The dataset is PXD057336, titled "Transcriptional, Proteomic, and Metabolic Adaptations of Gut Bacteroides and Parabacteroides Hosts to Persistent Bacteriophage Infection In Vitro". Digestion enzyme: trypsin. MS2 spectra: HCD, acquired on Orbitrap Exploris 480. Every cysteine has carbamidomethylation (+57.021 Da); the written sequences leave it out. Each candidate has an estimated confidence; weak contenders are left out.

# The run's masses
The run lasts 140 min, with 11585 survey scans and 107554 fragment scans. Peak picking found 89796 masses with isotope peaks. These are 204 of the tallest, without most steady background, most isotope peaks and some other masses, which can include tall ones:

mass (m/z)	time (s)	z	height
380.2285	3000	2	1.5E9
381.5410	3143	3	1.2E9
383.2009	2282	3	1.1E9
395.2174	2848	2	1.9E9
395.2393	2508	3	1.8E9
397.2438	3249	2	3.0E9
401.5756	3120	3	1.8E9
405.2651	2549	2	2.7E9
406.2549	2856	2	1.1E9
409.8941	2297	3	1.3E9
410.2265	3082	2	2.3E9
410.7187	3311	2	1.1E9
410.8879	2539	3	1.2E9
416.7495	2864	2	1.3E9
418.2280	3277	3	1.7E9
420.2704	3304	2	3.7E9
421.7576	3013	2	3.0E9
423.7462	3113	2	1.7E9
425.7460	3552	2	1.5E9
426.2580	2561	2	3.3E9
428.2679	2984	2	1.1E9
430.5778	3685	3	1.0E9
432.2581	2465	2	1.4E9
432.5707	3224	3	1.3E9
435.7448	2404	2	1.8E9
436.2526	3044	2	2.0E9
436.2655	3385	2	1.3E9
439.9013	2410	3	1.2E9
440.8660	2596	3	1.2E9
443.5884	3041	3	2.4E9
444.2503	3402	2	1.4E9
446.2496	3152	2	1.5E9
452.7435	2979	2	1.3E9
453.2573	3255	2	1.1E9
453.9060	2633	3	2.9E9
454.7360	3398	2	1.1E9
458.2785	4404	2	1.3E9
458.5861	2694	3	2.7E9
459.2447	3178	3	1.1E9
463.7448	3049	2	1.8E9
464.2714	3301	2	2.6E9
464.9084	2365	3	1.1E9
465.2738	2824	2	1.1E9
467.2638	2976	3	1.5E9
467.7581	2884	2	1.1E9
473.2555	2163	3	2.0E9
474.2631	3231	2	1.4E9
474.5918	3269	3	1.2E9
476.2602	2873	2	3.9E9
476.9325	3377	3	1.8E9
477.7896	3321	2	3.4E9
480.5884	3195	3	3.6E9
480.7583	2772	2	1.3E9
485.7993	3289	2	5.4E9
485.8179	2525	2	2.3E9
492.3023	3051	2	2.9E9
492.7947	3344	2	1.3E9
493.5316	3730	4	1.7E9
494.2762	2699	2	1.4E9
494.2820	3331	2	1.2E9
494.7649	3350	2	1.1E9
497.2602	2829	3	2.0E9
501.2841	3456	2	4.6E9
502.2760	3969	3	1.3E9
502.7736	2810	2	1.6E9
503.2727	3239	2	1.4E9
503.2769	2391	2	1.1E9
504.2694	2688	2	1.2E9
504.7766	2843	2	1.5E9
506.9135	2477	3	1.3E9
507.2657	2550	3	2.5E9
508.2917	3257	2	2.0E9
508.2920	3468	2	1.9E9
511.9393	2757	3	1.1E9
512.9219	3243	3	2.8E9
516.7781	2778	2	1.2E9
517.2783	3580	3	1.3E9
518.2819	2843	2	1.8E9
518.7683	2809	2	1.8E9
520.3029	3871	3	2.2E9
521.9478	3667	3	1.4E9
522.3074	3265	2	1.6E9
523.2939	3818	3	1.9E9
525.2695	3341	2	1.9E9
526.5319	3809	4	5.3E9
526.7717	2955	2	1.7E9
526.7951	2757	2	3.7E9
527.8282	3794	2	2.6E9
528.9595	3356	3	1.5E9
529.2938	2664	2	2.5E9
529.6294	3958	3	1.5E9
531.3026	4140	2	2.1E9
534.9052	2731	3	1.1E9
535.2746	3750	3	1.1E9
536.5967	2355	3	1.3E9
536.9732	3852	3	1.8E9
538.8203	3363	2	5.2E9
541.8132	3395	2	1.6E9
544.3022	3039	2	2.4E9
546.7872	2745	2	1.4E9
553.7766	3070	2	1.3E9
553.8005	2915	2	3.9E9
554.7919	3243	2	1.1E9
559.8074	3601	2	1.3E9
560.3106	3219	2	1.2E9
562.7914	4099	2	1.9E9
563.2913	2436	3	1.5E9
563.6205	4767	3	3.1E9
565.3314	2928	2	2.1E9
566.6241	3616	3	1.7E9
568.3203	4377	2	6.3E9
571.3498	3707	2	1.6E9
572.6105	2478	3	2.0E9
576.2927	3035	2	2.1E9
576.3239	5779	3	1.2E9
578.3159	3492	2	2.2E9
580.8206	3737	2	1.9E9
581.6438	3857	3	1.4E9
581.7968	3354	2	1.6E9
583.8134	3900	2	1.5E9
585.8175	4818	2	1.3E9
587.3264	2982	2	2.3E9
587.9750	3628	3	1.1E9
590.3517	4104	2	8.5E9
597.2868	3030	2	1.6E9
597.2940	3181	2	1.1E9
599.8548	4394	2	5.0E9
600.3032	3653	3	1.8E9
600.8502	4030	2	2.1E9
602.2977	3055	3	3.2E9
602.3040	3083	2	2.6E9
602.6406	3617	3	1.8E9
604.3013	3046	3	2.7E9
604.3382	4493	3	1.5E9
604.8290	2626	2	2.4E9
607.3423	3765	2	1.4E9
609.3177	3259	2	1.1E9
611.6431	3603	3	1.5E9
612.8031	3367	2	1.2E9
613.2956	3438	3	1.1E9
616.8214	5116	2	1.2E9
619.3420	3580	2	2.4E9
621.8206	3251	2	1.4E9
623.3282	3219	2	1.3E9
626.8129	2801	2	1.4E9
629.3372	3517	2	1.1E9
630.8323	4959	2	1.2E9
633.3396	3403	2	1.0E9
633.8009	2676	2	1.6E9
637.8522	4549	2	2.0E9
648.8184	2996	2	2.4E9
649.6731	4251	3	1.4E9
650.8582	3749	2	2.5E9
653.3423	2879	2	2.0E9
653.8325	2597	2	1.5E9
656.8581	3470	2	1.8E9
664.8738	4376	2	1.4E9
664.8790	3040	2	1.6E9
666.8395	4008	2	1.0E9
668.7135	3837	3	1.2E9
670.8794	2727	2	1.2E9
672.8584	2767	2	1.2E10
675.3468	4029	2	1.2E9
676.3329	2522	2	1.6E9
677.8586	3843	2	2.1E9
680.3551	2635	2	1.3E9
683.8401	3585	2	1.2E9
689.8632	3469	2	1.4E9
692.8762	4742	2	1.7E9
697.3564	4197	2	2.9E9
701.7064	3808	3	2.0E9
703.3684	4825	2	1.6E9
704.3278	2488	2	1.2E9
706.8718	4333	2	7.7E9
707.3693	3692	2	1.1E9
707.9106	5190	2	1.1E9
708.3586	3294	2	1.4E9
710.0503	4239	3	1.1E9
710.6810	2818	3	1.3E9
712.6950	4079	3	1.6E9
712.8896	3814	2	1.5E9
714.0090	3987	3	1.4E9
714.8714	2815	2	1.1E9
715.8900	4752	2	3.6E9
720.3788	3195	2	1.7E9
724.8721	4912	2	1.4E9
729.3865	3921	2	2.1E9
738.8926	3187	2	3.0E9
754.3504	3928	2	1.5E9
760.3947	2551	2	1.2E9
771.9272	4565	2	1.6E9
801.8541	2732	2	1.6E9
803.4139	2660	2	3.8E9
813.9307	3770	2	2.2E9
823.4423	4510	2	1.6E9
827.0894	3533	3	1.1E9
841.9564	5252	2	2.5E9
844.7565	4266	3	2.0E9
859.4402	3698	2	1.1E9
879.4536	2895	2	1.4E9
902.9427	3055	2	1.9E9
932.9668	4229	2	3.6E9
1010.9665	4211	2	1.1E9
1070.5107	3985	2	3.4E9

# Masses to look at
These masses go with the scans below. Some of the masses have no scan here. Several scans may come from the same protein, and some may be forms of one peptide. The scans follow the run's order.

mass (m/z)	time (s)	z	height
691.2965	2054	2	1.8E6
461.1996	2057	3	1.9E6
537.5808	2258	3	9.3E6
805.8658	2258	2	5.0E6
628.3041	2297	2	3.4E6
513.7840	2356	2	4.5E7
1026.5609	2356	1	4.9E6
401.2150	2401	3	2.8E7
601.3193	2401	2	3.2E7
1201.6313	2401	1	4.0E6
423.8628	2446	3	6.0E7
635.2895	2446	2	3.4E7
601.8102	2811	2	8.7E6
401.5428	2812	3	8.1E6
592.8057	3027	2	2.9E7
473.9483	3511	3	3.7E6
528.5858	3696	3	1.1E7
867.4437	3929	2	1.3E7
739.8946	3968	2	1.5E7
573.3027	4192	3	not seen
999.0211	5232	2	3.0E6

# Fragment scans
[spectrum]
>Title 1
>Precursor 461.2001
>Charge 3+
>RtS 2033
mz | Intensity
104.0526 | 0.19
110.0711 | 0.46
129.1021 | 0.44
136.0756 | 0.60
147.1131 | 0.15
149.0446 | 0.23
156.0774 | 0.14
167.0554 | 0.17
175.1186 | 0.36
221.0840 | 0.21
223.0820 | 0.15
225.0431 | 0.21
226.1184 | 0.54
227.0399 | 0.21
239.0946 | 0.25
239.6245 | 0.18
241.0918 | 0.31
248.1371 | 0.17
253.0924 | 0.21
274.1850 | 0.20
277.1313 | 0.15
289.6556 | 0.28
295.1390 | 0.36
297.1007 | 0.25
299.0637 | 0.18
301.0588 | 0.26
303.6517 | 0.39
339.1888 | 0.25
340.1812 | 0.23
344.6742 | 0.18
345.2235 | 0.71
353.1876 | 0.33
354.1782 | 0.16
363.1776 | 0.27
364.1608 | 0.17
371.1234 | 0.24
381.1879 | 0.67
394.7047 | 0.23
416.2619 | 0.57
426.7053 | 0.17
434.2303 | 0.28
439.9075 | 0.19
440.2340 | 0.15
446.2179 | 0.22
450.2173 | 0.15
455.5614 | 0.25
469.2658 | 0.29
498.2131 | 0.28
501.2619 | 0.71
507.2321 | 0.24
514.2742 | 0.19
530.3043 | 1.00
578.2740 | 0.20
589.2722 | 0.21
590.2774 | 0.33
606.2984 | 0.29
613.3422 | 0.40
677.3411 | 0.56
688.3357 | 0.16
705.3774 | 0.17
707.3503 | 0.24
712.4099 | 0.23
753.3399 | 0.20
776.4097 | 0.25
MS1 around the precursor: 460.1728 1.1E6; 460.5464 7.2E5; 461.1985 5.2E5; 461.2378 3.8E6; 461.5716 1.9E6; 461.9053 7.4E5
Explained peaks: immonium M 104.0526, immonium H 110.0711, y1-H2O 129.1021, immonium Y 136.0756, y1 147.1131, b4 498.2131, y5 590.2774, y6 753.3399
Ranking:
- VHNM[Oxidation]MYENAEK [probable, 85%]
- VHNMM[Oxidation]YENAEK [unlikely, 5%]
Positional isomers that this scan does not fully resolve.
Source protein: TonB-dependent receptor (DWZ95_21080, A0A415MXN0, Bacteroides intestinalis)
Likely interfering peptide: KDHPQVM[Oxidation]NAAVR/3 at m/z 461.24, with y1 175.1186, y2 274.1850, y3 345.2235, b3 381.1879, y4 416.2619, y5 530.3043, b5 606.2984, y6 677.3411, y7 776.4097

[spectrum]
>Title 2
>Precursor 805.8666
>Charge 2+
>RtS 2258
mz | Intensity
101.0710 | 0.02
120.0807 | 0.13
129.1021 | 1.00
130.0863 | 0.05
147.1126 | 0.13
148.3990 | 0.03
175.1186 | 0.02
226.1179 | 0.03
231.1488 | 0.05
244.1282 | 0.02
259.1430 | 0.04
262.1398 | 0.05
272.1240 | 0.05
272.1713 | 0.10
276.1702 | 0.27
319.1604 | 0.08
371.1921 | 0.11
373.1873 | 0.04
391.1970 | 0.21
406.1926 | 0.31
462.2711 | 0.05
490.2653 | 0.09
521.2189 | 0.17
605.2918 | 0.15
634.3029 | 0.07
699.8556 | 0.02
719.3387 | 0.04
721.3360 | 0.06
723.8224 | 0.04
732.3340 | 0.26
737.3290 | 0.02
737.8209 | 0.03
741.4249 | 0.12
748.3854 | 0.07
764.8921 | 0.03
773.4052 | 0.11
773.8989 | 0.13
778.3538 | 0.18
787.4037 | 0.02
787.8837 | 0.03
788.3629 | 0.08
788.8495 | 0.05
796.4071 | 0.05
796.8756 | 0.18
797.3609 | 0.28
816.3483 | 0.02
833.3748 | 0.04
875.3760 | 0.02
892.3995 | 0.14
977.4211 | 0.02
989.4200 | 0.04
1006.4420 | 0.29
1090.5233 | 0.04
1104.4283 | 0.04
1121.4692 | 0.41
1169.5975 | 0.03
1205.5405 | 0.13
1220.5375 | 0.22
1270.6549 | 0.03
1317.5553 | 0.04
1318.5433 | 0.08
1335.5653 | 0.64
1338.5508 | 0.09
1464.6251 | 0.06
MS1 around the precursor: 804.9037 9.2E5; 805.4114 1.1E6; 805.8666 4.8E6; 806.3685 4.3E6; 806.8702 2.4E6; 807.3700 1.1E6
Explained peaks: immonium F 120.0807, y1-H2O 129.1021, y1-NH3 130.0863, y1 147.1126, y2-H2O 244.1282, b2-NH3 259.1430, y2 262.1398, b2 276.1702, y3 319.1604, b3-H2O 373.1873, b3 391.1970, y4 406.1926, a4 462.2711, b4 490.2653, y5 521.2189, b5 605.2918, y6 634.3029, b6 719.3387, y7 721.3360, y14²⁺ 732.3340, y8 778.3538, p-NH3²⁺ 797.3609, b7-NH3 816.3483, b7 833.3748, y9-NH3 875.3760, y9 892.3995, y10-NH3 989.4200, y10 1006.4420, b10 1090.5233, y11 1121.4692, b11 1205.5405, y12 1220.5375, y13-H2O 1317.5553, y13-NH3 1318.5433, y13 1335.5653, b14 1464.6251
Ranking:
- FKDVDNNGSIDSGDK [confident, 99%]
Source protein: TonB-dependent receptor (DWZ95_21080, A0A415MXN0, Bacteroides intestinalis)

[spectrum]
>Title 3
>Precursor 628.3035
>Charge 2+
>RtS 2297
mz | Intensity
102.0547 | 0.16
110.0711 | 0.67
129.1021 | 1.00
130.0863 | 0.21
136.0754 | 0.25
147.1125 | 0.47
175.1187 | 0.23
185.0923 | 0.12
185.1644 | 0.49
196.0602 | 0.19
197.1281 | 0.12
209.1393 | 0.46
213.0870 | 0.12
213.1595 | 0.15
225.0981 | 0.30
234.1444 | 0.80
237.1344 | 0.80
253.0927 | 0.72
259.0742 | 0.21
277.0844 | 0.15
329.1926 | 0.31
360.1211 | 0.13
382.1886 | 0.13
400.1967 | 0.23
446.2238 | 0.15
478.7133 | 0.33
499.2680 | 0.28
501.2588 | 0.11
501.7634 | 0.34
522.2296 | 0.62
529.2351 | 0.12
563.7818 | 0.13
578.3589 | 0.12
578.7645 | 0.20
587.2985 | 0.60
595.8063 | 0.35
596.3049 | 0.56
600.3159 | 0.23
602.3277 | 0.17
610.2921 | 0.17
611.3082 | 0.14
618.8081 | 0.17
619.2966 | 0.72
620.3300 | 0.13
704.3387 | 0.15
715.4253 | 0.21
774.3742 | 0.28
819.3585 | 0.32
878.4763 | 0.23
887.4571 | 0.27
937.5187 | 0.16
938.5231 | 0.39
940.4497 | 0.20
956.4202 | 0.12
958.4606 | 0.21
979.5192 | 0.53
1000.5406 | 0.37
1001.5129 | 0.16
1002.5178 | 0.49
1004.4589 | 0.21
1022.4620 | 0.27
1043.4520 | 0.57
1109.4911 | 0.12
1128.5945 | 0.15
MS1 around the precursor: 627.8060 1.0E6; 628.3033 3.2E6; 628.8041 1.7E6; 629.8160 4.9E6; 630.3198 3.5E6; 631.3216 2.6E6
Explained peaks: immonium E 102.0547, immonium H 110.0711, y1-H2O 129.1021, y1-NH3 130.0863, y1 147.1125, a2 185.1644, b2 213.1595, y8²⁺ 478.7133, y9²⁺ 522.2296, p-H2O²⁺ 619.2966, y6 704.3387, y7 819.3585, y8 956.4202, y9 1043.4520, b10 1109.4911
Ranking:
- VISHDWNEGAK [probable, 95%]
Source protein: Uncharacterized protein (EAJ06_12150, A0A4Q5HD52, Bacteroides intestinalis)
Likely interfering peptide: EM[Oxidation]TYLRPDSK/2 at m/z 628.30, with y2 234.1444, b2 277.0844, y4 446.2238, y5 602.3277, y7 878.4763, y8 979.5192, b8 1022.4620

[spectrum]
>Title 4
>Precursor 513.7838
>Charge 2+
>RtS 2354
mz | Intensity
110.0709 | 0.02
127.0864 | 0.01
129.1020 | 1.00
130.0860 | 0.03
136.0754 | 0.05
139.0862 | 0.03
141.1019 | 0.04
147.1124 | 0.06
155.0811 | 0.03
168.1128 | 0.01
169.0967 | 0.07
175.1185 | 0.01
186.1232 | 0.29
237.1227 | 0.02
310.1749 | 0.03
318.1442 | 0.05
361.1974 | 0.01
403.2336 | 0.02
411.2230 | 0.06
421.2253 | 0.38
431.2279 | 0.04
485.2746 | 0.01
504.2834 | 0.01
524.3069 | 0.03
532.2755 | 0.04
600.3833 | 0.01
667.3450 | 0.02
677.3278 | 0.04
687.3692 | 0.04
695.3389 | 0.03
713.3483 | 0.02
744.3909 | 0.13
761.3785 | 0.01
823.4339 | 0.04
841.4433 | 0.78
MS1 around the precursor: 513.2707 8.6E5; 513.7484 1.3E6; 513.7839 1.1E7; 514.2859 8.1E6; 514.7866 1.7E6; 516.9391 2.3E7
Explained peaks: internal PG-CO 127.0864, y1-H2O 129.1020, y1-NH3 130.0860, immonium Y 136.0754, y1 147.1124, internal PG 155.0811, b2-H2O 168.1128, b2-NH3 169.0967, b2 186.1232, y2 310.1749, internal PGY 318.1442, y3 411.2230, y7²⁺ 421.2253, internal PGYL 431.2279, y8²⁺ 485.2746, y4 524.3069, internal PGYLT 532.2755, y5 687.3692, internal PGYLTY 695.3389, y6 744.3909, y7-H2O 823.4339, y7 841.4433
Ranking:
- GKPGYLTYK [confident, 99%]
Source protein: TonB-dependent receptor (DWZ95_21080, A0A415MXN0, Bacteroides intestinalis)

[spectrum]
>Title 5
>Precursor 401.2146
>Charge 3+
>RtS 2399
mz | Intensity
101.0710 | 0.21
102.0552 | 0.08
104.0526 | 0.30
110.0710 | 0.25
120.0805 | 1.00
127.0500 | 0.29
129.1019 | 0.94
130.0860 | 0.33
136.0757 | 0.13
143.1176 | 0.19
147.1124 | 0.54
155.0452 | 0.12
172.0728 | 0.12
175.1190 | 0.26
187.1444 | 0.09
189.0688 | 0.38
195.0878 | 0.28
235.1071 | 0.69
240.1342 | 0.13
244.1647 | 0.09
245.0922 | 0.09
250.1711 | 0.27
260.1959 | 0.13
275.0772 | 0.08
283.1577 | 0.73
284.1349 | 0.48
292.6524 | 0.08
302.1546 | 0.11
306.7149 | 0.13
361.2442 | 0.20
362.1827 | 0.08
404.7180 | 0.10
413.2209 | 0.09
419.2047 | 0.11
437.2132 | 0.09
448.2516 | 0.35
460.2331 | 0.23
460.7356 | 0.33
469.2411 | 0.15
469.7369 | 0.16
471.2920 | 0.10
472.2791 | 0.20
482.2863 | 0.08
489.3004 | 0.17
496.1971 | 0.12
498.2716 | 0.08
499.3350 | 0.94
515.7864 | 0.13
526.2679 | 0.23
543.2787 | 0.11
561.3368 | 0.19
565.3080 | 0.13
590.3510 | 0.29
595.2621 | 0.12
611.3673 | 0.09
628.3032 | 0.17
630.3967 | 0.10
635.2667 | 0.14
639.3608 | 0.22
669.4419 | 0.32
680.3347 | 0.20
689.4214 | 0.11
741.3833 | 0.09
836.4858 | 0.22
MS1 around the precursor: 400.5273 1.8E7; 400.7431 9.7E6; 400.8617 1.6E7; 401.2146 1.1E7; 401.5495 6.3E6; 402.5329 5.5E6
Explained peaks: immonium Q 101.0710, immonium H 110.0710, immonium F 120.0805, y1-H2O 129.1019, y1-NH3 130.0860, y1 147.1124, b2-NH3 155.0452, b2 172.0728, y2 260.1959, y3 361.2442, y4-H2O 471.2920, y4-NH3 472.2791, y4 489.3004, b5-NH3 496.1971, y9²⁺ 515.7864, y5 590.3510, b6-NH3 595.2621, y6 689.4214, y7 836.4858
Ranking:
- GNGHFVTQTLK [confident, 99%]
Source protein: TonB-dependent receptor (DWZ95_21080, A0A415MXN0, Bacteroides intestinalis)
Likely interfering peptide: MGLPVKR/2 at m/z 400.74, with y1 175.1190, b2 189.0688, b3 302.1546, b5 498.2716, y4 499.3350, y6 669.4419

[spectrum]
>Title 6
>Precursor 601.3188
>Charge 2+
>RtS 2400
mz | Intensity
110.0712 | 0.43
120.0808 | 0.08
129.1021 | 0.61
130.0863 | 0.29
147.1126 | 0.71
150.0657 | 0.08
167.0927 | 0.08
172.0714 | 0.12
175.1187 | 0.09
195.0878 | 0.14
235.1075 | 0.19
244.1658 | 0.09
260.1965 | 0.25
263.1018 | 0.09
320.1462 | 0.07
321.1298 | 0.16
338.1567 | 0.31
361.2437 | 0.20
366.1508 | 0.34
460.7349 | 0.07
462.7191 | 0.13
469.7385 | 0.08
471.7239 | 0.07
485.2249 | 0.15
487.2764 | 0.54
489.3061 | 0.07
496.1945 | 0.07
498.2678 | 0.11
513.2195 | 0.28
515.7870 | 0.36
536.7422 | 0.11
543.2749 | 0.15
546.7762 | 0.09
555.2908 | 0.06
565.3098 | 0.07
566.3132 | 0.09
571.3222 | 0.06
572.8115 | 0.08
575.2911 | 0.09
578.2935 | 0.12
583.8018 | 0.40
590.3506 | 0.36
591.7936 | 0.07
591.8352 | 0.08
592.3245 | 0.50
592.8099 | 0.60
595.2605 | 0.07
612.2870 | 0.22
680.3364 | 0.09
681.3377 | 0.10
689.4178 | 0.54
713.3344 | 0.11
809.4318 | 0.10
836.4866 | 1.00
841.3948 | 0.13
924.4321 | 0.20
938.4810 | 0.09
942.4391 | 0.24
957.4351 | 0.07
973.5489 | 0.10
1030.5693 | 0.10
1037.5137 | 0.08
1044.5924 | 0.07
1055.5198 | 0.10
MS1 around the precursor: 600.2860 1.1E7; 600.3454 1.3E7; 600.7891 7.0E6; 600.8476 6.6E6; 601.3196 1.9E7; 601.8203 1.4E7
The same neutral mass as scan 5, at another charge and at about the same time. Shared peaks include that scan's y1, y2, y3, y4, y5, y6, y7 and y9²⁺.
Explained peaks: immonium H 110.0712, immonium F 120.0808, y1-H2O 129.1021, y1-NH3 130.0863, y1 147.1126, internal GH-CO 167.0927, b2 172.0714, internal GH 195.0878, y2 260.1965, a4 338.1567, y3 361.2437, b4 366.1508, b9-H2O²⁺ 462.7191, b9²⁺ 471.7239, a5 485.2249, y8²⁺ 487.2764, y4 489.3061, b5-NH3 496.1945, b5 513.2195, y9²⁺ 515.7870, y10²⁺ 572.8115, y5 590.3506, p-NH3²⁺ 592.8099, b6-NH3 595.2605, b6 612.2870, y6 689.4178, b7 713.3344, y7 836.4866, b8 841.3948, b9-H2O 924.4321, b9 942.4391, y8 973.5489, y9 1030.5693, b10-H2O 1037.5137, b10 1055.5198
Ranking:
- GNGHFVTQTLK [confident, 99%]
Source protein: TonB-dependent receptor (DWZ95_21080, A0A415MXN0, Bacteroides intestinalis)

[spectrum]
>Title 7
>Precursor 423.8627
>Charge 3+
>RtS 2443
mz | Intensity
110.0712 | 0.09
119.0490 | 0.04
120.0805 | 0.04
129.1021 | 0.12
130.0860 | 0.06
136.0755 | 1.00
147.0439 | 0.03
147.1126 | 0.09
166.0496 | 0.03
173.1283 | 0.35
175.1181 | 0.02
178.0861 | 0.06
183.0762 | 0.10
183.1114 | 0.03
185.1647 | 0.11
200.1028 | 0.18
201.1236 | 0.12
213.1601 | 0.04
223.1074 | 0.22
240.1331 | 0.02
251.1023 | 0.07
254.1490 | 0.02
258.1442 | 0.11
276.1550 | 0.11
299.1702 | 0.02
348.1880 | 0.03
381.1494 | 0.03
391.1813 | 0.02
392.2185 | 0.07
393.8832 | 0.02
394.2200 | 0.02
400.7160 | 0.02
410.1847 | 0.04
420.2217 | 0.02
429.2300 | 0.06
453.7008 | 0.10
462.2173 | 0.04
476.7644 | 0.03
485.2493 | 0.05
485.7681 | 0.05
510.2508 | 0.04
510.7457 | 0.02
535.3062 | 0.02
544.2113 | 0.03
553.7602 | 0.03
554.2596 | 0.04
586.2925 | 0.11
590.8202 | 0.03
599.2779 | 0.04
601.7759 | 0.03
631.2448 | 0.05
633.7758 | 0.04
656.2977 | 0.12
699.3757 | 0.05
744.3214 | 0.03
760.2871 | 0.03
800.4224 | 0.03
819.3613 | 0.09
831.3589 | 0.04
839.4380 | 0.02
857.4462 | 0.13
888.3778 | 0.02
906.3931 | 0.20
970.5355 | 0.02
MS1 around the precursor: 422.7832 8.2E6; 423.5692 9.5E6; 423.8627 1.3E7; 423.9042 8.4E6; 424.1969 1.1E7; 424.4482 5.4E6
Explained peaks: immonium H 110.0712, y1-H2O 129.1021, y1-NH3 130.0860, immonium Y 136.0755, y1 147.1126, internal SL-CO 173.1283, internal SL-H2O 183.1114, internal SL 201.1236, a2 223.1074, b2 251.1023, y2-H2O 258.1442, y2 276.1550, internal GHAD 381.1494, y3 391.1813, y7²⁺ 410.1847, y8²⁺ 453.7008, y4 462.2173, y10²⁺ 553.7602, y5 599.2779, y6 656.2977, y7 819.3613, y8-H2O 888.3778, y8 906.3931
Ranking:
- YSLSYGHADEK [likely, 75%]
- YSISYGHADEK [unlikely, 20%]
The I/L forms fit the peaks equally well.
Source protein: TonB-dependent receptor (DWZ95_21080, A0A415MXN0, Bacteroides intestinalis)
Likely interfering peptide: AQVLGTITHNSK/3 at m/z 423.57, with b2 200.1028, b3 299.1702, y3 348.1880, y4 485.2493, y5 586.2925, y6 699.3757, y7 800.4224, y8 857.4462, y9 970.5355

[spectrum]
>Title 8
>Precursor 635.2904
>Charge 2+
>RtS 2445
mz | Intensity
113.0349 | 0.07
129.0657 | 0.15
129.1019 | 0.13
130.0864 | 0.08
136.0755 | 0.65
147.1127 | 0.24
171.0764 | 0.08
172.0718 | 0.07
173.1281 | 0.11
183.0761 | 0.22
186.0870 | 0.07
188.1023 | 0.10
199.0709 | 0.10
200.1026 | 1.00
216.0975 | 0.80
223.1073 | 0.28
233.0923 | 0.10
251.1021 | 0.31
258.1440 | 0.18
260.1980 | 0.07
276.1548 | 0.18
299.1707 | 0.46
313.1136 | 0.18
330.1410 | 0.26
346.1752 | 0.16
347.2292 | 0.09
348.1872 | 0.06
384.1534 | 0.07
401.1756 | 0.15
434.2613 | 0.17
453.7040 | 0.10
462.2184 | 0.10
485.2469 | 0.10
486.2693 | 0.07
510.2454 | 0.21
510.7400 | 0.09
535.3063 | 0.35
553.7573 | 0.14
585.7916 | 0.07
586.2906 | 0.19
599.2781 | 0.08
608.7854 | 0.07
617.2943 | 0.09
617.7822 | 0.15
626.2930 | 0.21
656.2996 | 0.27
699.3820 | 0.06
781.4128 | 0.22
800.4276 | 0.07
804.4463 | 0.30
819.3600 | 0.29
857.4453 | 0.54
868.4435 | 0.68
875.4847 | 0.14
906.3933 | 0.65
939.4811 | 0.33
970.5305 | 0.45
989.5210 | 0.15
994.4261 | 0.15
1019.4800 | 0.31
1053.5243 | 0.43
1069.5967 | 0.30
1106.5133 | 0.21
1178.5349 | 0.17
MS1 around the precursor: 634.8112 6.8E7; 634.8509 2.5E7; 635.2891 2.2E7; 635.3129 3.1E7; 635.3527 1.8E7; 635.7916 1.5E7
Explained peaks: y1-H2O 129.1019, y1-NH3 130.0864, immonium Y 136.0755, y1 147.1127, a2 223.1073, b2-H2O 233.0923, b2 251.1021, y2-H2O 258.1440, y2 276.1548, b3-H2O 346.1752, y7-H2O²⁺ 401.1756, y8²⁺ 453.7040, y4 462.2184, y9²⁺ 510.2454, y10²⁺ 553.7573, y5 599.2781, y6 656.2996, y7 819.3600, y8 906.3933, b9 994.4261, y9 1019.4800, y10 1106.5133
Ranking:
- YSLSYGHADEK [likely, 75%]
- YSISYGHADEK [unlikely, 20%]
The I/L forms fit the peaks equally well.
Source protein: TonB-dependent receptor (DWZ95_21080, A0A415MXN0, Bacteroides intestinalis)
Likely interfering peptide: TNNASM[Oxidation]VTSSLK/2 at m/z 634.81, with b2 216.0975, y2 260.1980, b3 330.1410, y3 347.2292, y4 434.2613, y5 535.3063, y7 781.4128, y8 868.4435, y9 939.4811, y10 1053.5243

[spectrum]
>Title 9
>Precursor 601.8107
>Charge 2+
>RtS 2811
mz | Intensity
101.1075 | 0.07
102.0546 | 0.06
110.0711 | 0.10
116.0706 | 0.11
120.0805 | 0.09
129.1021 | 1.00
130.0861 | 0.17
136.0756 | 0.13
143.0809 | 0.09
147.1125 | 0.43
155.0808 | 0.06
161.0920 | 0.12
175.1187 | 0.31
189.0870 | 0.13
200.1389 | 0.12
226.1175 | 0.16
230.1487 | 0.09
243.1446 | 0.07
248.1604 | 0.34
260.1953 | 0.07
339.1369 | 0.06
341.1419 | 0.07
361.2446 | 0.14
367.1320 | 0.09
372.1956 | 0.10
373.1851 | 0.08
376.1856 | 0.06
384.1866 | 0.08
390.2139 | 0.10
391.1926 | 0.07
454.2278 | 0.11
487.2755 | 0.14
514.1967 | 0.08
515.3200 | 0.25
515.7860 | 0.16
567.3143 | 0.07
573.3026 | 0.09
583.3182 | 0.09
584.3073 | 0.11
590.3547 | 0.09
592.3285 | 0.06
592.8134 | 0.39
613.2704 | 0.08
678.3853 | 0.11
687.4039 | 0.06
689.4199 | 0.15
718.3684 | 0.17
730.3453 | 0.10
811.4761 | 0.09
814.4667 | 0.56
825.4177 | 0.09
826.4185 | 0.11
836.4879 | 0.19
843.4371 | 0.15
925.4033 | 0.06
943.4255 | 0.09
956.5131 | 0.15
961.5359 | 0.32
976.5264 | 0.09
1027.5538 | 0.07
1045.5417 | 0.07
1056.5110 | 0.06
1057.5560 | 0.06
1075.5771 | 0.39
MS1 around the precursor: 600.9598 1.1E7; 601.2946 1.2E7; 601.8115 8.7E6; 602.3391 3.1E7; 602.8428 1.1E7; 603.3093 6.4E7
Compared with scan 6, the neutral mass is about 0.98 Da heavier. The peaks in common include that scan's y1, y2, y3, y5, y6, y7, y8²⁺ and y9²⁺. Shifted by that mass: that scan's b4 to 367.1320, b5 to 514.1967, b6 to 613.2704, b9 to 943.4255, b10 to 1056.5110.
Explained peaks: immonium K 101.1075, immonium H 110.0711, immonium F 120.0805, y1-H2O 129.1021, y1-NH3 130.0861, y1 147.1125, y2 260.1953, y3 361.2446, b4 367.1320, y8²⁺ 487.2755, b5 514.1967, y9²⁺ 515.7860, y10²⁺ 573.3026, y5 590.3547, p-H2O²⁺ 592.8134, b6 613.2704, y6 689.4199, y7 836.4879, b9-H2O 925.4033, b9 943.4255, y8-NH3 956.5131, b10 1056.5110
Ranking:
- GN[Deamidated]GHFVTQTLK [confident, 99%]
Source protein: TonB-dependent receptor (DWZ95_21080, A0A415MXN0, Bacteroides intestinalis)

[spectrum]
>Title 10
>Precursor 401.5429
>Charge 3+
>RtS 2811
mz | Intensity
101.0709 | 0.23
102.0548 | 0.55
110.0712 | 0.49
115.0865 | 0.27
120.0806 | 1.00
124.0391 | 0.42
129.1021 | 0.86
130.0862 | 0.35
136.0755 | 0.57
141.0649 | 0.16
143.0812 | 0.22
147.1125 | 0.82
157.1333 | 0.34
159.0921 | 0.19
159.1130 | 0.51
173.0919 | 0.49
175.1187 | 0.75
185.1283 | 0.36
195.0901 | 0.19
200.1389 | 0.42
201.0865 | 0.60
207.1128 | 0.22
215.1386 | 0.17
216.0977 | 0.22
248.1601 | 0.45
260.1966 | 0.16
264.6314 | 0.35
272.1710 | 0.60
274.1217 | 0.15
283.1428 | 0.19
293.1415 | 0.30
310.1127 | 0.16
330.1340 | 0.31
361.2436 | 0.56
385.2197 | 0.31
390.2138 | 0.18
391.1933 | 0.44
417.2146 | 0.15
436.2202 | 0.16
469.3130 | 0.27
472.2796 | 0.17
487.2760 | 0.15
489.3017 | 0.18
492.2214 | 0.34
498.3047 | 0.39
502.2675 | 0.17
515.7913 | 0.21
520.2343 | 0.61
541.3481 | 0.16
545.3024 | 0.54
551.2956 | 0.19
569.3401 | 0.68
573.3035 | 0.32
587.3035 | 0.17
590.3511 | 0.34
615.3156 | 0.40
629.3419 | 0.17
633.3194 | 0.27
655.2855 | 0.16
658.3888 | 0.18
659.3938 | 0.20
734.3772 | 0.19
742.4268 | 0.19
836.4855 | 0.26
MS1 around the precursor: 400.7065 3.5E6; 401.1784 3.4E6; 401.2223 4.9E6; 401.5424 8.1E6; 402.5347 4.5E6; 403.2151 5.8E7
Same neutral mass as scan 9, in a different charge state and at about the same time. Recurring here: scan 9's y1, y2, y3, y5, y7, y8²⁺, y9²⁺ and y10²⁺.
Explained peaks: immonium Q 101.0709, immonium H 110.0712, immonium F 120.0806, y1-H2O 129.1021, y1-NH3 130.0862, y1 147.1125, y2 260.1966, internal N[Deamidated]GH 310.1127, y3 361.2436, y4-NH3 472.2796, y8²⁺ 487.2760, y4 489.3017, y9²⁺ 515.7913, y10²⁺ 573.3035, y5 590.3511, y7 836.4855
Ranking:
- GN[Deamidated]GHFVTQTLK [confident, 98%]
Source protein: TonB-dependent receptor (DWZ95_21080, A0A415MXN0, Bacteroides intestinalis)

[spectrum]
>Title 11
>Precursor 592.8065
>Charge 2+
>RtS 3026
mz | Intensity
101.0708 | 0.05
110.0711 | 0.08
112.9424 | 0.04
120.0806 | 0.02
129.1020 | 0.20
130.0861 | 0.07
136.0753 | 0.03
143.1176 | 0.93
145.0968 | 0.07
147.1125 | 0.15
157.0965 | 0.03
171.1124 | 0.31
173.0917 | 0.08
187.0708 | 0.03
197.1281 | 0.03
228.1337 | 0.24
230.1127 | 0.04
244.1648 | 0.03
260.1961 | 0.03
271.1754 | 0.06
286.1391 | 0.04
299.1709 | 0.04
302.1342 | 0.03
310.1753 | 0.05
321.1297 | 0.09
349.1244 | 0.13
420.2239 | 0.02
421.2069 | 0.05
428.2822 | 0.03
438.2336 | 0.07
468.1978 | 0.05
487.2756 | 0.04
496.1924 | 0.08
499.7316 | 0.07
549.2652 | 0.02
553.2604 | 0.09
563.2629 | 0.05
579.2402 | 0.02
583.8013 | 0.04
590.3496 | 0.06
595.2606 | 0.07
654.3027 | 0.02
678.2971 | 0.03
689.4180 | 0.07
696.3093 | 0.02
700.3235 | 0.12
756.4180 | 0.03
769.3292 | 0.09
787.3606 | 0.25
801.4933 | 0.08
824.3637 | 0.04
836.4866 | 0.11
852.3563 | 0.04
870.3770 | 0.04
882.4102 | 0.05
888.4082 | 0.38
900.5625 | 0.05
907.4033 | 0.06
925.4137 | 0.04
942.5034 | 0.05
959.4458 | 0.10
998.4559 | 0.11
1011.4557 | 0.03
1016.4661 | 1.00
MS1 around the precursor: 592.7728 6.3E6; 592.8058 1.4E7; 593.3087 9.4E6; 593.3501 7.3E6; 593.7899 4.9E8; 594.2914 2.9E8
Compared with scan 5, this peptide measures about 17.02 Da lighter. Shared peaks include scan 5's y1, y2, y5, y6 and y7.
Explained peaks: immonium Q 101.0708, immonium H 110.0711, immonium F 120.0806, y1-H2O 129.1020, y1-NH3 130.0861, y1 147.1125, y2 260.1961, a4 321.1297, b4 349.1244, a5 468.1978, y8²⁺ 487.2756, b5 496.1924, p-H2O²⁺ 583.8013, y5 590.3496, b6 595.2606, b7-H2O 678.2971, y6 689.4180, b7 696.3093, b8 824.3637, y7 836.4866, b9-H2O 907.4033, b9 925.4137
Ranking:
- GN[Ammonia-loss]GHFVTQTLK [likely, 70%]
Source protein: TonB-dependent receptor (DWZ95_21080, A0A415MXN0, Bacteroides intestinalis), if the peptide is right

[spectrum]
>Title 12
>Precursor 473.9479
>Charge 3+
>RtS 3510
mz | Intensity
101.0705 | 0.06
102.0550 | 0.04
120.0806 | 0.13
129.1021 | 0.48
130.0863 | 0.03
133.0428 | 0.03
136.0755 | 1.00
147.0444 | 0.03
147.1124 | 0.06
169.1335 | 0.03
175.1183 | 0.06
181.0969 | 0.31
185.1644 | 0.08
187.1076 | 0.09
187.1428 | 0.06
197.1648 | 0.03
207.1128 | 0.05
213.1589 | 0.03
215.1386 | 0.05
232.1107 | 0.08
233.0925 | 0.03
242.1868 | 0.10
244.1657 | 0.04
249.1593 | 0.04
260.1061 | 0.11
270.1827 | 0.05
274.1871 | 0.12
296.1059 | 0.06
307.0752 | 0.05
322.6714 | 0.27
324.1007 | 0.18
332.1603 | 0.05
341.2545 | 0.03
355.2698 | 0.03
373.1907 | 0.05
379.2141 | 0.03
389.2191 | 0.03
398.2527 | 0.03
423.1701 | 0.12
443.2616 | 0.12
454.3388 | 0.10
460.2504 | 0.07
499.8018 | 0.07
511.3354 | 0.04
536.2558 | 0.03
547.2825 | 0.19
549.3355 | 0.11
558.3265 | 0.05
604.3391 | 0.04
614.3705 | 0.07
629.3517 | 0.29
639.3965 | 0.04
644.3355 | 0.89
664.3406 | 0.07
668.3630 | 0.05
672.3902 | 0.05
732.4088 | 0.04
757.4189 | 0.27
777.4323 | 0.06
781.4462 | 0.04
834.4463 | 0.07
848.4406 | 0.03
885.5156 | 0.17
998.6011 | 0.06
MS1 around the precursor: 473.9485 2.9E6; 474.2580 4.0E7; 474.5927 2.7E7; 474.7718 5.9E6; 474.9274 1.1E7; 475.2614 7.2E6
Explained peaks: immonium Q 101.0705, y1-H2O 129.1021, y1-NH3 130.0863, immonium Y 136.0755, y1 147.1124, b3 398.2527, b4 511.3354, b5 639.3965, y6 668.3630, y7 781.4462
Ranking:
- LRQLQLGYTLSK [probable, 90%]
Source protein: TonB-dependent receptor (DWZ95_21080, A0A415MXN0, Bacteroides intestinalis)
Likely interfering peptide: YCVIKLPSGEVR/3 at m/z 474.26, with y1 175.1183, y2 274.1871, b2 324.1007, b3 423.1701, y4 460.2504, b4 536.2558, y5 547.2825, y6 644.3355, y7 757.4189, b6 777.4323, y8 885.5156, y9 998.6011

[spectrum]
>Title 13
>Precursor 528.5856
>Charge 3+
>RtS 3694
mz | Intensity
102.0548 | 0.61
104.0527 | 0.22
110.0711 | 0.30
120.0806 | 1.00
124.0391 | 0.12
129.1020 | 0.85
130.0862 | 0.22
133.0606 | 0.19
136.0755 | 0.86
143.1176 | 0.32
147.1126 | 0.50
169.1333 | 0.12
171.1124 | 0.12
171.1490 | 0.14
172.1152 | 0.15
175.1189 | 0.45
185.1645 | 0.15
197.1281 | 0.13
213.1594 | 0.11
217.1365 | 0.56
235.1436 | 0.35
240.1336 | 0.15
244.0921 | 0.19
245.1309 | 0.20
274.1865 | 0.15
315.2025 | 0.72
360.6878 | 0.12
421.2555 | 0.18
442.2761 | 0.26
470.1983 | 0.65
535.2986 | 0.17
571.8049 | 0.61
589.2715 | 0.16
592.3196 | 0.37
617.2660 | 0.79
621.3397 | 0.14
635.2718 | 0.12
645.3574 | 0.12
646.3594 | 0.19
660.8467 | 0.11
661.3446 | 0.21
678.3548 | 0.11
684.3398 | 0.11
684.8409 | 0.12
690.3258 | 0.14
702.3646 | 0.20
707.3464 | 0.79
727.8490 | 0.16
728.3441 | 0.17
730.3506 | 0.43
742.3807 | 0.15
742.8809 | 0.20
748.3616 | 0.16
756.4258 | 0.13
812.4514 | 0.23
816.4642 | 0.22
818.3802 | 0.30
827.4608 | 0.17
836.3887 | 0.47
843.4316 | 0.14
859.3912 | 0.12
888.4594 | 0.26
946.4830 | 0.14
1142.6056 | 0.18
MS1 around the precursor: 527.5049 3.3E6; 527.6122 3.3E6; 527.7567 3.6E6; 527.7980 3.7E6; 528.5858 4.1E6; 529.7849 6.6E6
Explained peaks: a1 102.0548, immonium F 120.0806, y1 175.1189, y2 274.1865, y3 421.2555, b4-H2O 470.1983, y4 535.2986, y5 592.3196, b5-H2O 617.2660, b5 635.2718, y11²⁺ 684.3398, y11²⁺+i 684.8409, y6-NH3 690.3258, y6 707.3464, y12²⁺ 727.8490, y12²⁺+i 728.3441, b6-H2O 730.3506, b6 748.3616, y7-H2O 818.3802, y7 836.3887, b7-H2O 859.3912
Ranking:
- ESDRFLEN[Deamidated]GNFVR [confident, 99%]
Source protein: TonB-dependent receptor (DWZ95_21080, A0A415MXN0, Bacteroides intestinalis)

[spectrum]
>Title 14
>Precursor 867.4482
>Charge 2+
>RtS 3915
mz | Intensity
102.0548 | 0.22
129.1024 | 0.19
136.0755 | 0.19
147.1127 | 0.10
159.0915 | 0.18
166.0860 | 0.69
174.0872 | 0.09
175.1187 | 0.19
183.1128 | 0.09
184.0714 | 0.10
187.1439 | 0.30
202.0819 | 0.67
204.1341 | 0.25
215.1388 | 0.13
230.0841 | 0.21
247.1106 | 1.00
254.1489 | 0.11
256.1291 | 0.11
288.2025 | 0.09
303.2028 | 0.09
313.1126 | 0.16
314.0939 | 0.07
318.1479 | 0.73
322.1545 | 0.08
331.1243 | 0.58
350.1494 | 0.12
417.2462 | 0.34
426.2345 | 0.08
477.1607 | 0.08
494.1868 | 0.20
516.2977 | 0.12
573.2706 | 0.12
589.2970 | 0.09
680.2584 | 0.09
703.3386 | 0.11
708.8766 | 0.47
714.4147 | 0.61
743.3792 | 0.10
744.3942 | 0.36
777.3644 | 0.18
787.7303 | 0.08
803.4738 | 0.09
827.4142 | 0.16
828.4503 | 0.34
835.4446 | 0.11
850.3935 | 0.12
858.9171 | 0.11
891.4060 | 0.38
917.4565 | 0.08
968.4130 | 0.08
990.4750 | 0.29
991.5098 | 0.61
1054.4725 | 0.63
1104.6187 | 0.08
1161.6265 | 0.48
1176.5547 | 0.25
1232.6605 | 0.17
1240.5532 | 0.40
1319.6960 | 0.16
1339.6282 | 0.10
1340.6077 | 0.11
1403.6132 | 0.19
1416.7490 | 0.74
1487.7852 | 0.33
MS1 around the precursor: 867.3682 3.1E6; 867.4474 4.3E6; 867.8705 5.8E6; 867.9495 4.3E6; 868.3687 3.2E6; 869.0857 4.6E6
Explained peaks: y1-H2O 129.1024, immonium Y 136.0755, y1 147.1127, b2-CH4SO 183.1128, y2 204.1341, b2 247.1106, b3-CH4SO 254.1489, internal APS 256.1291, y3 303.2028, b3 318.1479, y4 417.2462, internal PSAGI 426.2345, b6 573.2706, internal PSAGIY 589.2970, y14²⁺ 708.8766, y7 714.4147, b8 743.3792, y15²⁺ 744.3942, y8 828.4503, p-CH4SO²⁺ 835.4446, y11 1161.6265, y12 1232.6605, y13 1319.6960, y14 1416.7490, y15 1487.7852
Ranking:
- VM[Oxidation]APSAGIYNPTVNVGK [confident, 99%]
Source protein: TonB-dependent receptor (DWZ95_21080, A0A415MXN0, Bacteroides intestinalis)
Likely interfering peptide: NSEYWYNNM[Oxidation]NNIR/2 at m/z 867.37, with y1 175.1187, b2 202.0819, y2 288.2025, b3 331.1243, b4 494.1868, y6 777.3644, y7 891.4060, y8 1054.4725, y9 1240.5532, y10 1403.6132

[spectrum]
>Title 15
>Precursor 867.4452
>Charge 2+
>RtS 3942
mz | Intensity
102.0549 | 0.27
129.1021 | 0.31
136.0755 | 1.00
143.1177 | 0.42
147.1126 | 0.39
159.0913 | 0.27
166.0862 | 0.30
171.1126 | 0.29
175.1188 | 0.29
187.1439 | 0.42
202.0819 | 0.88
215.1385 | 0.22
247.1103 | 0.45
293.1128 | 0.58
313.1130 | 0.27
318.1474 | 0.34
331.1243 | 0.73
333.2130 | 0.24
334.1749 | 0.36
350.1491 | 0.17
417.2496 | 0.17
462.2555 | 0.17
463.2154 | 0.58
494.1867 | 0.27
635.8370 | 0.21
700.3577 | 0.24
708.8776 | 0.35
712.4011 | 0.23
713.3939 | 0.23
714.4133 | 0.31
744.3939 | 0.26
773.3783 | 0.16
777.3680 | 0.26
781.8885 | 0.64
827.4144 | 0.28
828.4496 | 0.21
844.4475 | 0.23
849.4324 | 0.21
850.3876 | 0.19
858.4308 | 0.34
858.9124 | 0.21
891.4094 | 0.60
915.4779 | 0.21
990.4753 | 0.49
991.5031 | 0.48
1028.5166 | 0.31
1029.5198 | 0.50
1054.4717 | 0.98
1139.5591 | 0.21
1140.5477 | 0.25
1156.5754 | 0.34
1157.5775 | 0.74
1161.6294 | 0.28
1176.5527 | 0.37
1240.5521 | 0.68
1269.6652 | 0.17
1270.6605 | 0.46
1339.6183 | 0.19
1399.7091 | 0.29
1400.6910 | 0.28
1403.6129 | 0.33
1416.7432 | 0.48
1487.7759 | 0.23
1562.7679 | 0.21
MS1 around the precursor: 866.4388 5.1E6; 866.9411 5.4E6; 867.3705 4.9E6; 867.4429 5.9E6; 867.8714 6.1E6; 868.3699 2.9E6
Same precursor as scan 14 and at about the same time. Recurring here: scan 14's y4, y7, y8, y11, y14, y14²⁺, y15 and y15²⁺.
Explained peaks: y1-H2O 129.1021, immonium Y 136.0755, y1 147.1126, b2 247.1103, b3 318.1474, internal GIY 334.1749, y4 417.2496, y14-NH3²⁺ 700.3577, y14²⁺ 708.8776, y7 714.4133, y15²⁺ 744.3939, y8 828.4496, p-H2O²⁺ 858.4308, y11 1161.6294, y14-NH3 1399.7091, y14 1416.7432, y15 1487.7759
Ranking:
- VM[Oxidation]APSAGIYNPTVNVGK [confident, 99%]
Source protein: TonB-dependent receptor (DWZ95_21080, A0A415MXN0, Bacteroides intestinalis)
Likely interfering peptide: NSEYWYNNM[Oxidation]NNIR/2 at m/z 867.37, with y1 175.1188, b2 202.0819, b3 331.1243, b4 494.1867, y6 777.3680, y7 891.4094, y8 1054.4717, y9 1240.5521, y10 1403.6129

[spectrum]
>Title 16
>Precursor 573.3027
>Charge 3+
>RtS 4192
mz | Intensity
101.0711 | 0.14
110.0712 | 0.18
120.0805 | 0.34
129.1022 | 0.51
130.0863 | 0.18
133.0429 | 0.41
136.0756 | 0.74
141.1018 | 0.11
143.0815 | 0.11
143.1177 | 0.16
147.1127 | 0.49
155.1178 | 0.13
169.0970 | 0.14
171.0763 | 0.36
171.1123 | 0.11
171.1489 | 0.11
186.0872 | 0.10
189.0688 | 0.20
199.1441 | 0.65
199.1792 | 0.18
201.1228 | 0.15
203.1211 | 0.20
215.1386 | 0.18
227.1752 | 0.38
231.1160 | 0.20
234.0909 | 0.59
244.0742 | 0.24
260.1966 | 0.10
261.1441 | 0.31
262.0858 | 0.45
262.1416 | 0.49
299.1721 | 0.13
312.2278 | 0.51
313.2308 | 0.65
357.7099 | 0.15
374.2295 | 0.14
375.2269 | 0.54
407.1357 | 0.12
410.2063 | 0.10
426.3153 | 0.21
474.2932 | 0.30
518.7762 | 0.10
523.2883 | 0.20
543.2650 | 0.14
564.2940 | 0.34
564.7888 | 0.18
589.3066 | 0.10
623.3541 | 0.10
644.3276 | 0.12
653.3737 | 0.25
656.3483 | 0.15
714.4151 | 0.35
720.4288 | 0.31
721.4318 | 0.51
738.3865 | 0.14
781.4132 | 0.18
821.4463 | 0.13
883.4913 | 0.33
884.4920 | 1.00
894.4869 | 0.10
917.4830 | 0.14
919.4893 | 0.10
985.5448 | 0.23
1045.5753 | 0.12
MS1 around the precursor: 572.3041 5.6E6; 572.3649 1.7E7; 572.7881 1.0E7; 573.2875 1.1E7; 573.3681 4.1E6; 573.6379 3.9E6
Relative to scan 15, the neutral mass is about 15.99 Da lighter. Shared peaks include that scan's y1 and y7. Shifted by that mass: that scan's b2 to 231.1160.
Explained peaks: y1-H2O 129.1022, y1-NH3 130.0863, immonium Y 136.0756, y1 147.1127, a2 203.1211, b2 231.1160, y7²⁺ 357.7099, y7 714.4151
Ranking:
- VMAPSAGIYNPTVNVGK [possible, 60%]
Source protein: TonB-dependent receptor (DWZ95_21080, A0A415MXN0, Bacteroides intestinalis), if the peptide is right
Likely interfering peptide: CTYFVVIDK/2 at m/z 572.79, with b2 262.0858, y2 262.1416, y3 375.2269, y4 474.2932, y6 720.4288, y7 883.4913

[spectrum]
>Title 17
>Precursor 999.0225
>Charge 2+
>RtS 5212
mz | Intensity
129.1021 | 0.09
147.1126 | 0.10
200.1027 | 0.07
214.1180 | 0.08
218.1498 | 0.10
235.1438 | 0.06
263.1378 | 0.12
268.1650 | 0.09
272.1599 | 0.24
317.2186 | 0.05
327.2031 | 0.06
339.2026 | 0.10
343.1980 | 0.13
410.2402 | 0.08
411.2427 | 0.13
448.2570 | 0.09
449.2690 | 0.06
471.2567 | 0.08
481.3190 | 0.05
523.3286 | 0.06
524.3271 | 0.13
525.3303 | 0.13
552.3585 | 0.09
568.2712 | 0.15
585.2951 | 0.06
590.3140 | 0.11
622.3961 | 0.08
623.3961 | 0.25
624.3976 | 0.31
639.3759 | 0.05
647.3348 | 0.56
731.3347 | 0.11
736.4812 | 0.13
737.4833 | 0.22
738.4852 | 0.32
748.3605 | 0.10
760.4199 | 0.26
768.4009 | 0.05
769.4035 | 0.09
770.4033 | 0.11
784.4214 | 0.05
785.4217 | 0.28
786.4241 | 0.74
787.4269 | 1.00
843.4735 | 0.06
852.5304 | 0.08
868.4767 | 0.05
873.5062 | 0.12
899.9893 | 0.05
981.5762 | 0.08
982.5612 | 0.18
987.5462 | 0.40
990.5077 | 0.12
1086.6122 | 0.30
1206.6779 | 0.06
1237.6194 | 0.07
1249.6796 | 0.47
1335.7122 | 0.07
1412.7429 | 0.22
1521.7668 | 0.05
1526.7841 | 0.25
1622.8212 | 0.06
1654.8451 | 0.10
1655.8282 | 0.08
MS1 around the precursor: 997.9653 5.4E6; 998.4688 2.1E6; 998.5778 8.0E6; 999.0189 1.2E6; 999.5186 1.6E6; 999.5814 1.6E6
Explained peaks: y1-H2O 129.1021, y1 147.1126, internal AQ 200.1027, internal VN 214.1180, y2 218.1498, internal YV-CO 235.1438, internal YV 263.1378, b3 272.1599, y3 317.2186, internal VNI 327.2031, b4 343.1980, b5 471.2567, b6-NH3 568.2712, b6 585.2951, y6 590.3140, y7 647.3348, b7-NH3 731.3347, b7 748.3605, y8 760.4199, y9 873.5062, y10 987.5462, p-NH3²⁺ 990.5077, y11 1086.6122, b11 1237.6194, y12 1249.6796, y13 1412.7429, y14 1526.7841, y15 1654.8451
Ranking:
- TGIAQNYYVNIIGGSEVAK [possible, 50%]
- TGIAQNYYVNLIGGSEVAK [possible, 50%]
The I/L forms fit the peaks equally well.
Source protein: TonB-dependent receptor (DWZ95_21080, A0A415MXN0, Bacteroides intestinalis)

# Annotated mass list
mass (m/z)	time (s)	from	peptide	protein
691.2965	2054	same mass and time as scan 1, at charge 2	VHNM[Oxidation]MYENAEK (site uncertain)	TonB-dependent receptor (A0A415MXN0)
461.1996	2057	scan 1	VHNM[Oxidation]MYENAEK (site uncertain)	TonB-dependent receptor (A0A415MXN0)
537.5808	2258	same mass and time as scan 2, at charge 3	FKDVDNNGSIDSGDK	TonB-dependent receptor (A0A415MXN0)
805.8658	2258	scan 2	FKDVDNNGSIDSGDK	TonB-dependent receptor (A0A415MXN0)
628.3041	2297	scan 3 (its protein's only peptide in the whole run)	VISHDWNEGAK	Uncharacterized protein (A0A4Q5HD52) (rests on one peptide)
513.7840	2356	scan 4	GKPGYLTYK	TonB-dependent receptor (A0A415MXN0)
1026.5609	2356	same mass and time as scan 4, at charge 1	GKPGYLTYK	TonB-dependent receptor (A0A415MXN0)
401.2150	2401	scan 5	GNGHFVTQTLK	TonB-dependent receptor (A0A415MXN0)
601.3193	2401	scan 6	GNGHFVTQTLK	TonB-dependent receptor (A0A415MXN0)
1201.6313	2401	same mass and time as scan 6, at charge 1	GNGHFVTQTLK	TonB-dependent receptor (A0A415MXN0)
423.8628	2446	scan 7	YSLSYGHADEK (I or L uncertain)	TonB-dependent receptor (A0A415MXN0)
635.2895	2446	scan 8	YSLSYGHADEK (I or L uncertain)	TonB-dependent receptor (A0A415MXN0)
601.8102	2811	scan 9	GN[Deamidated]GHFVTQTLK	TonB-dependent receptor (A0A415MXN0)
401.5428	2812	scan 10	GN[Deamidated]GHFVTQTLK	TonB-dependent receptor (A0A415MXN0)
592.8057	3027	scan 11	GN[Ammonia-loss]GHFVTQTLK (uncertain)	TonB-dependent receptor (A0A415MXN0), if the peptide is right
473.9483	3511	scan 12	LRQLQLGYTLSK	TonB-dependent receptor (A0A415MXN0)
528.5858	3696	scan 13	ESDRFLEN[Deamidated]GNFVR	TonB-dependent receptor (A0A415MXN0)
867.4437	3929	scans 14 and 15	VM[Oxidation]APSAGIYNPTVNVGK	TonB-dependent receptor (A0A415MXN0)
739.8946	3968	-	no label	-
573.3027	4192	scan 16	VMAPSAGIYNPTVNVGK (uncertain)	TonB-dependent receptor (A0A415MXN0), if the peptide is right
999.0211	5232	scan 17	TGIAQNYYVNIIGGSEVAK (I or L uncertain)	TonB-dependent receptor (A0A415MXN0)

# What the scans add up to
- Scans 1, 2, 4, 5, 6, 7, 8, 9, 10, 12, 13, 14, 15 and 17: 9 peptides of TonB-dependent receptor (DWZ95_21080, A0A415MXN0, Bacteroides intestinalis). These scans cover residues 268-287, 306-335, 737-753, 803-813, 857-871 and 956-980 of its 1041 residues. Scans 11 and 16 may belong here too.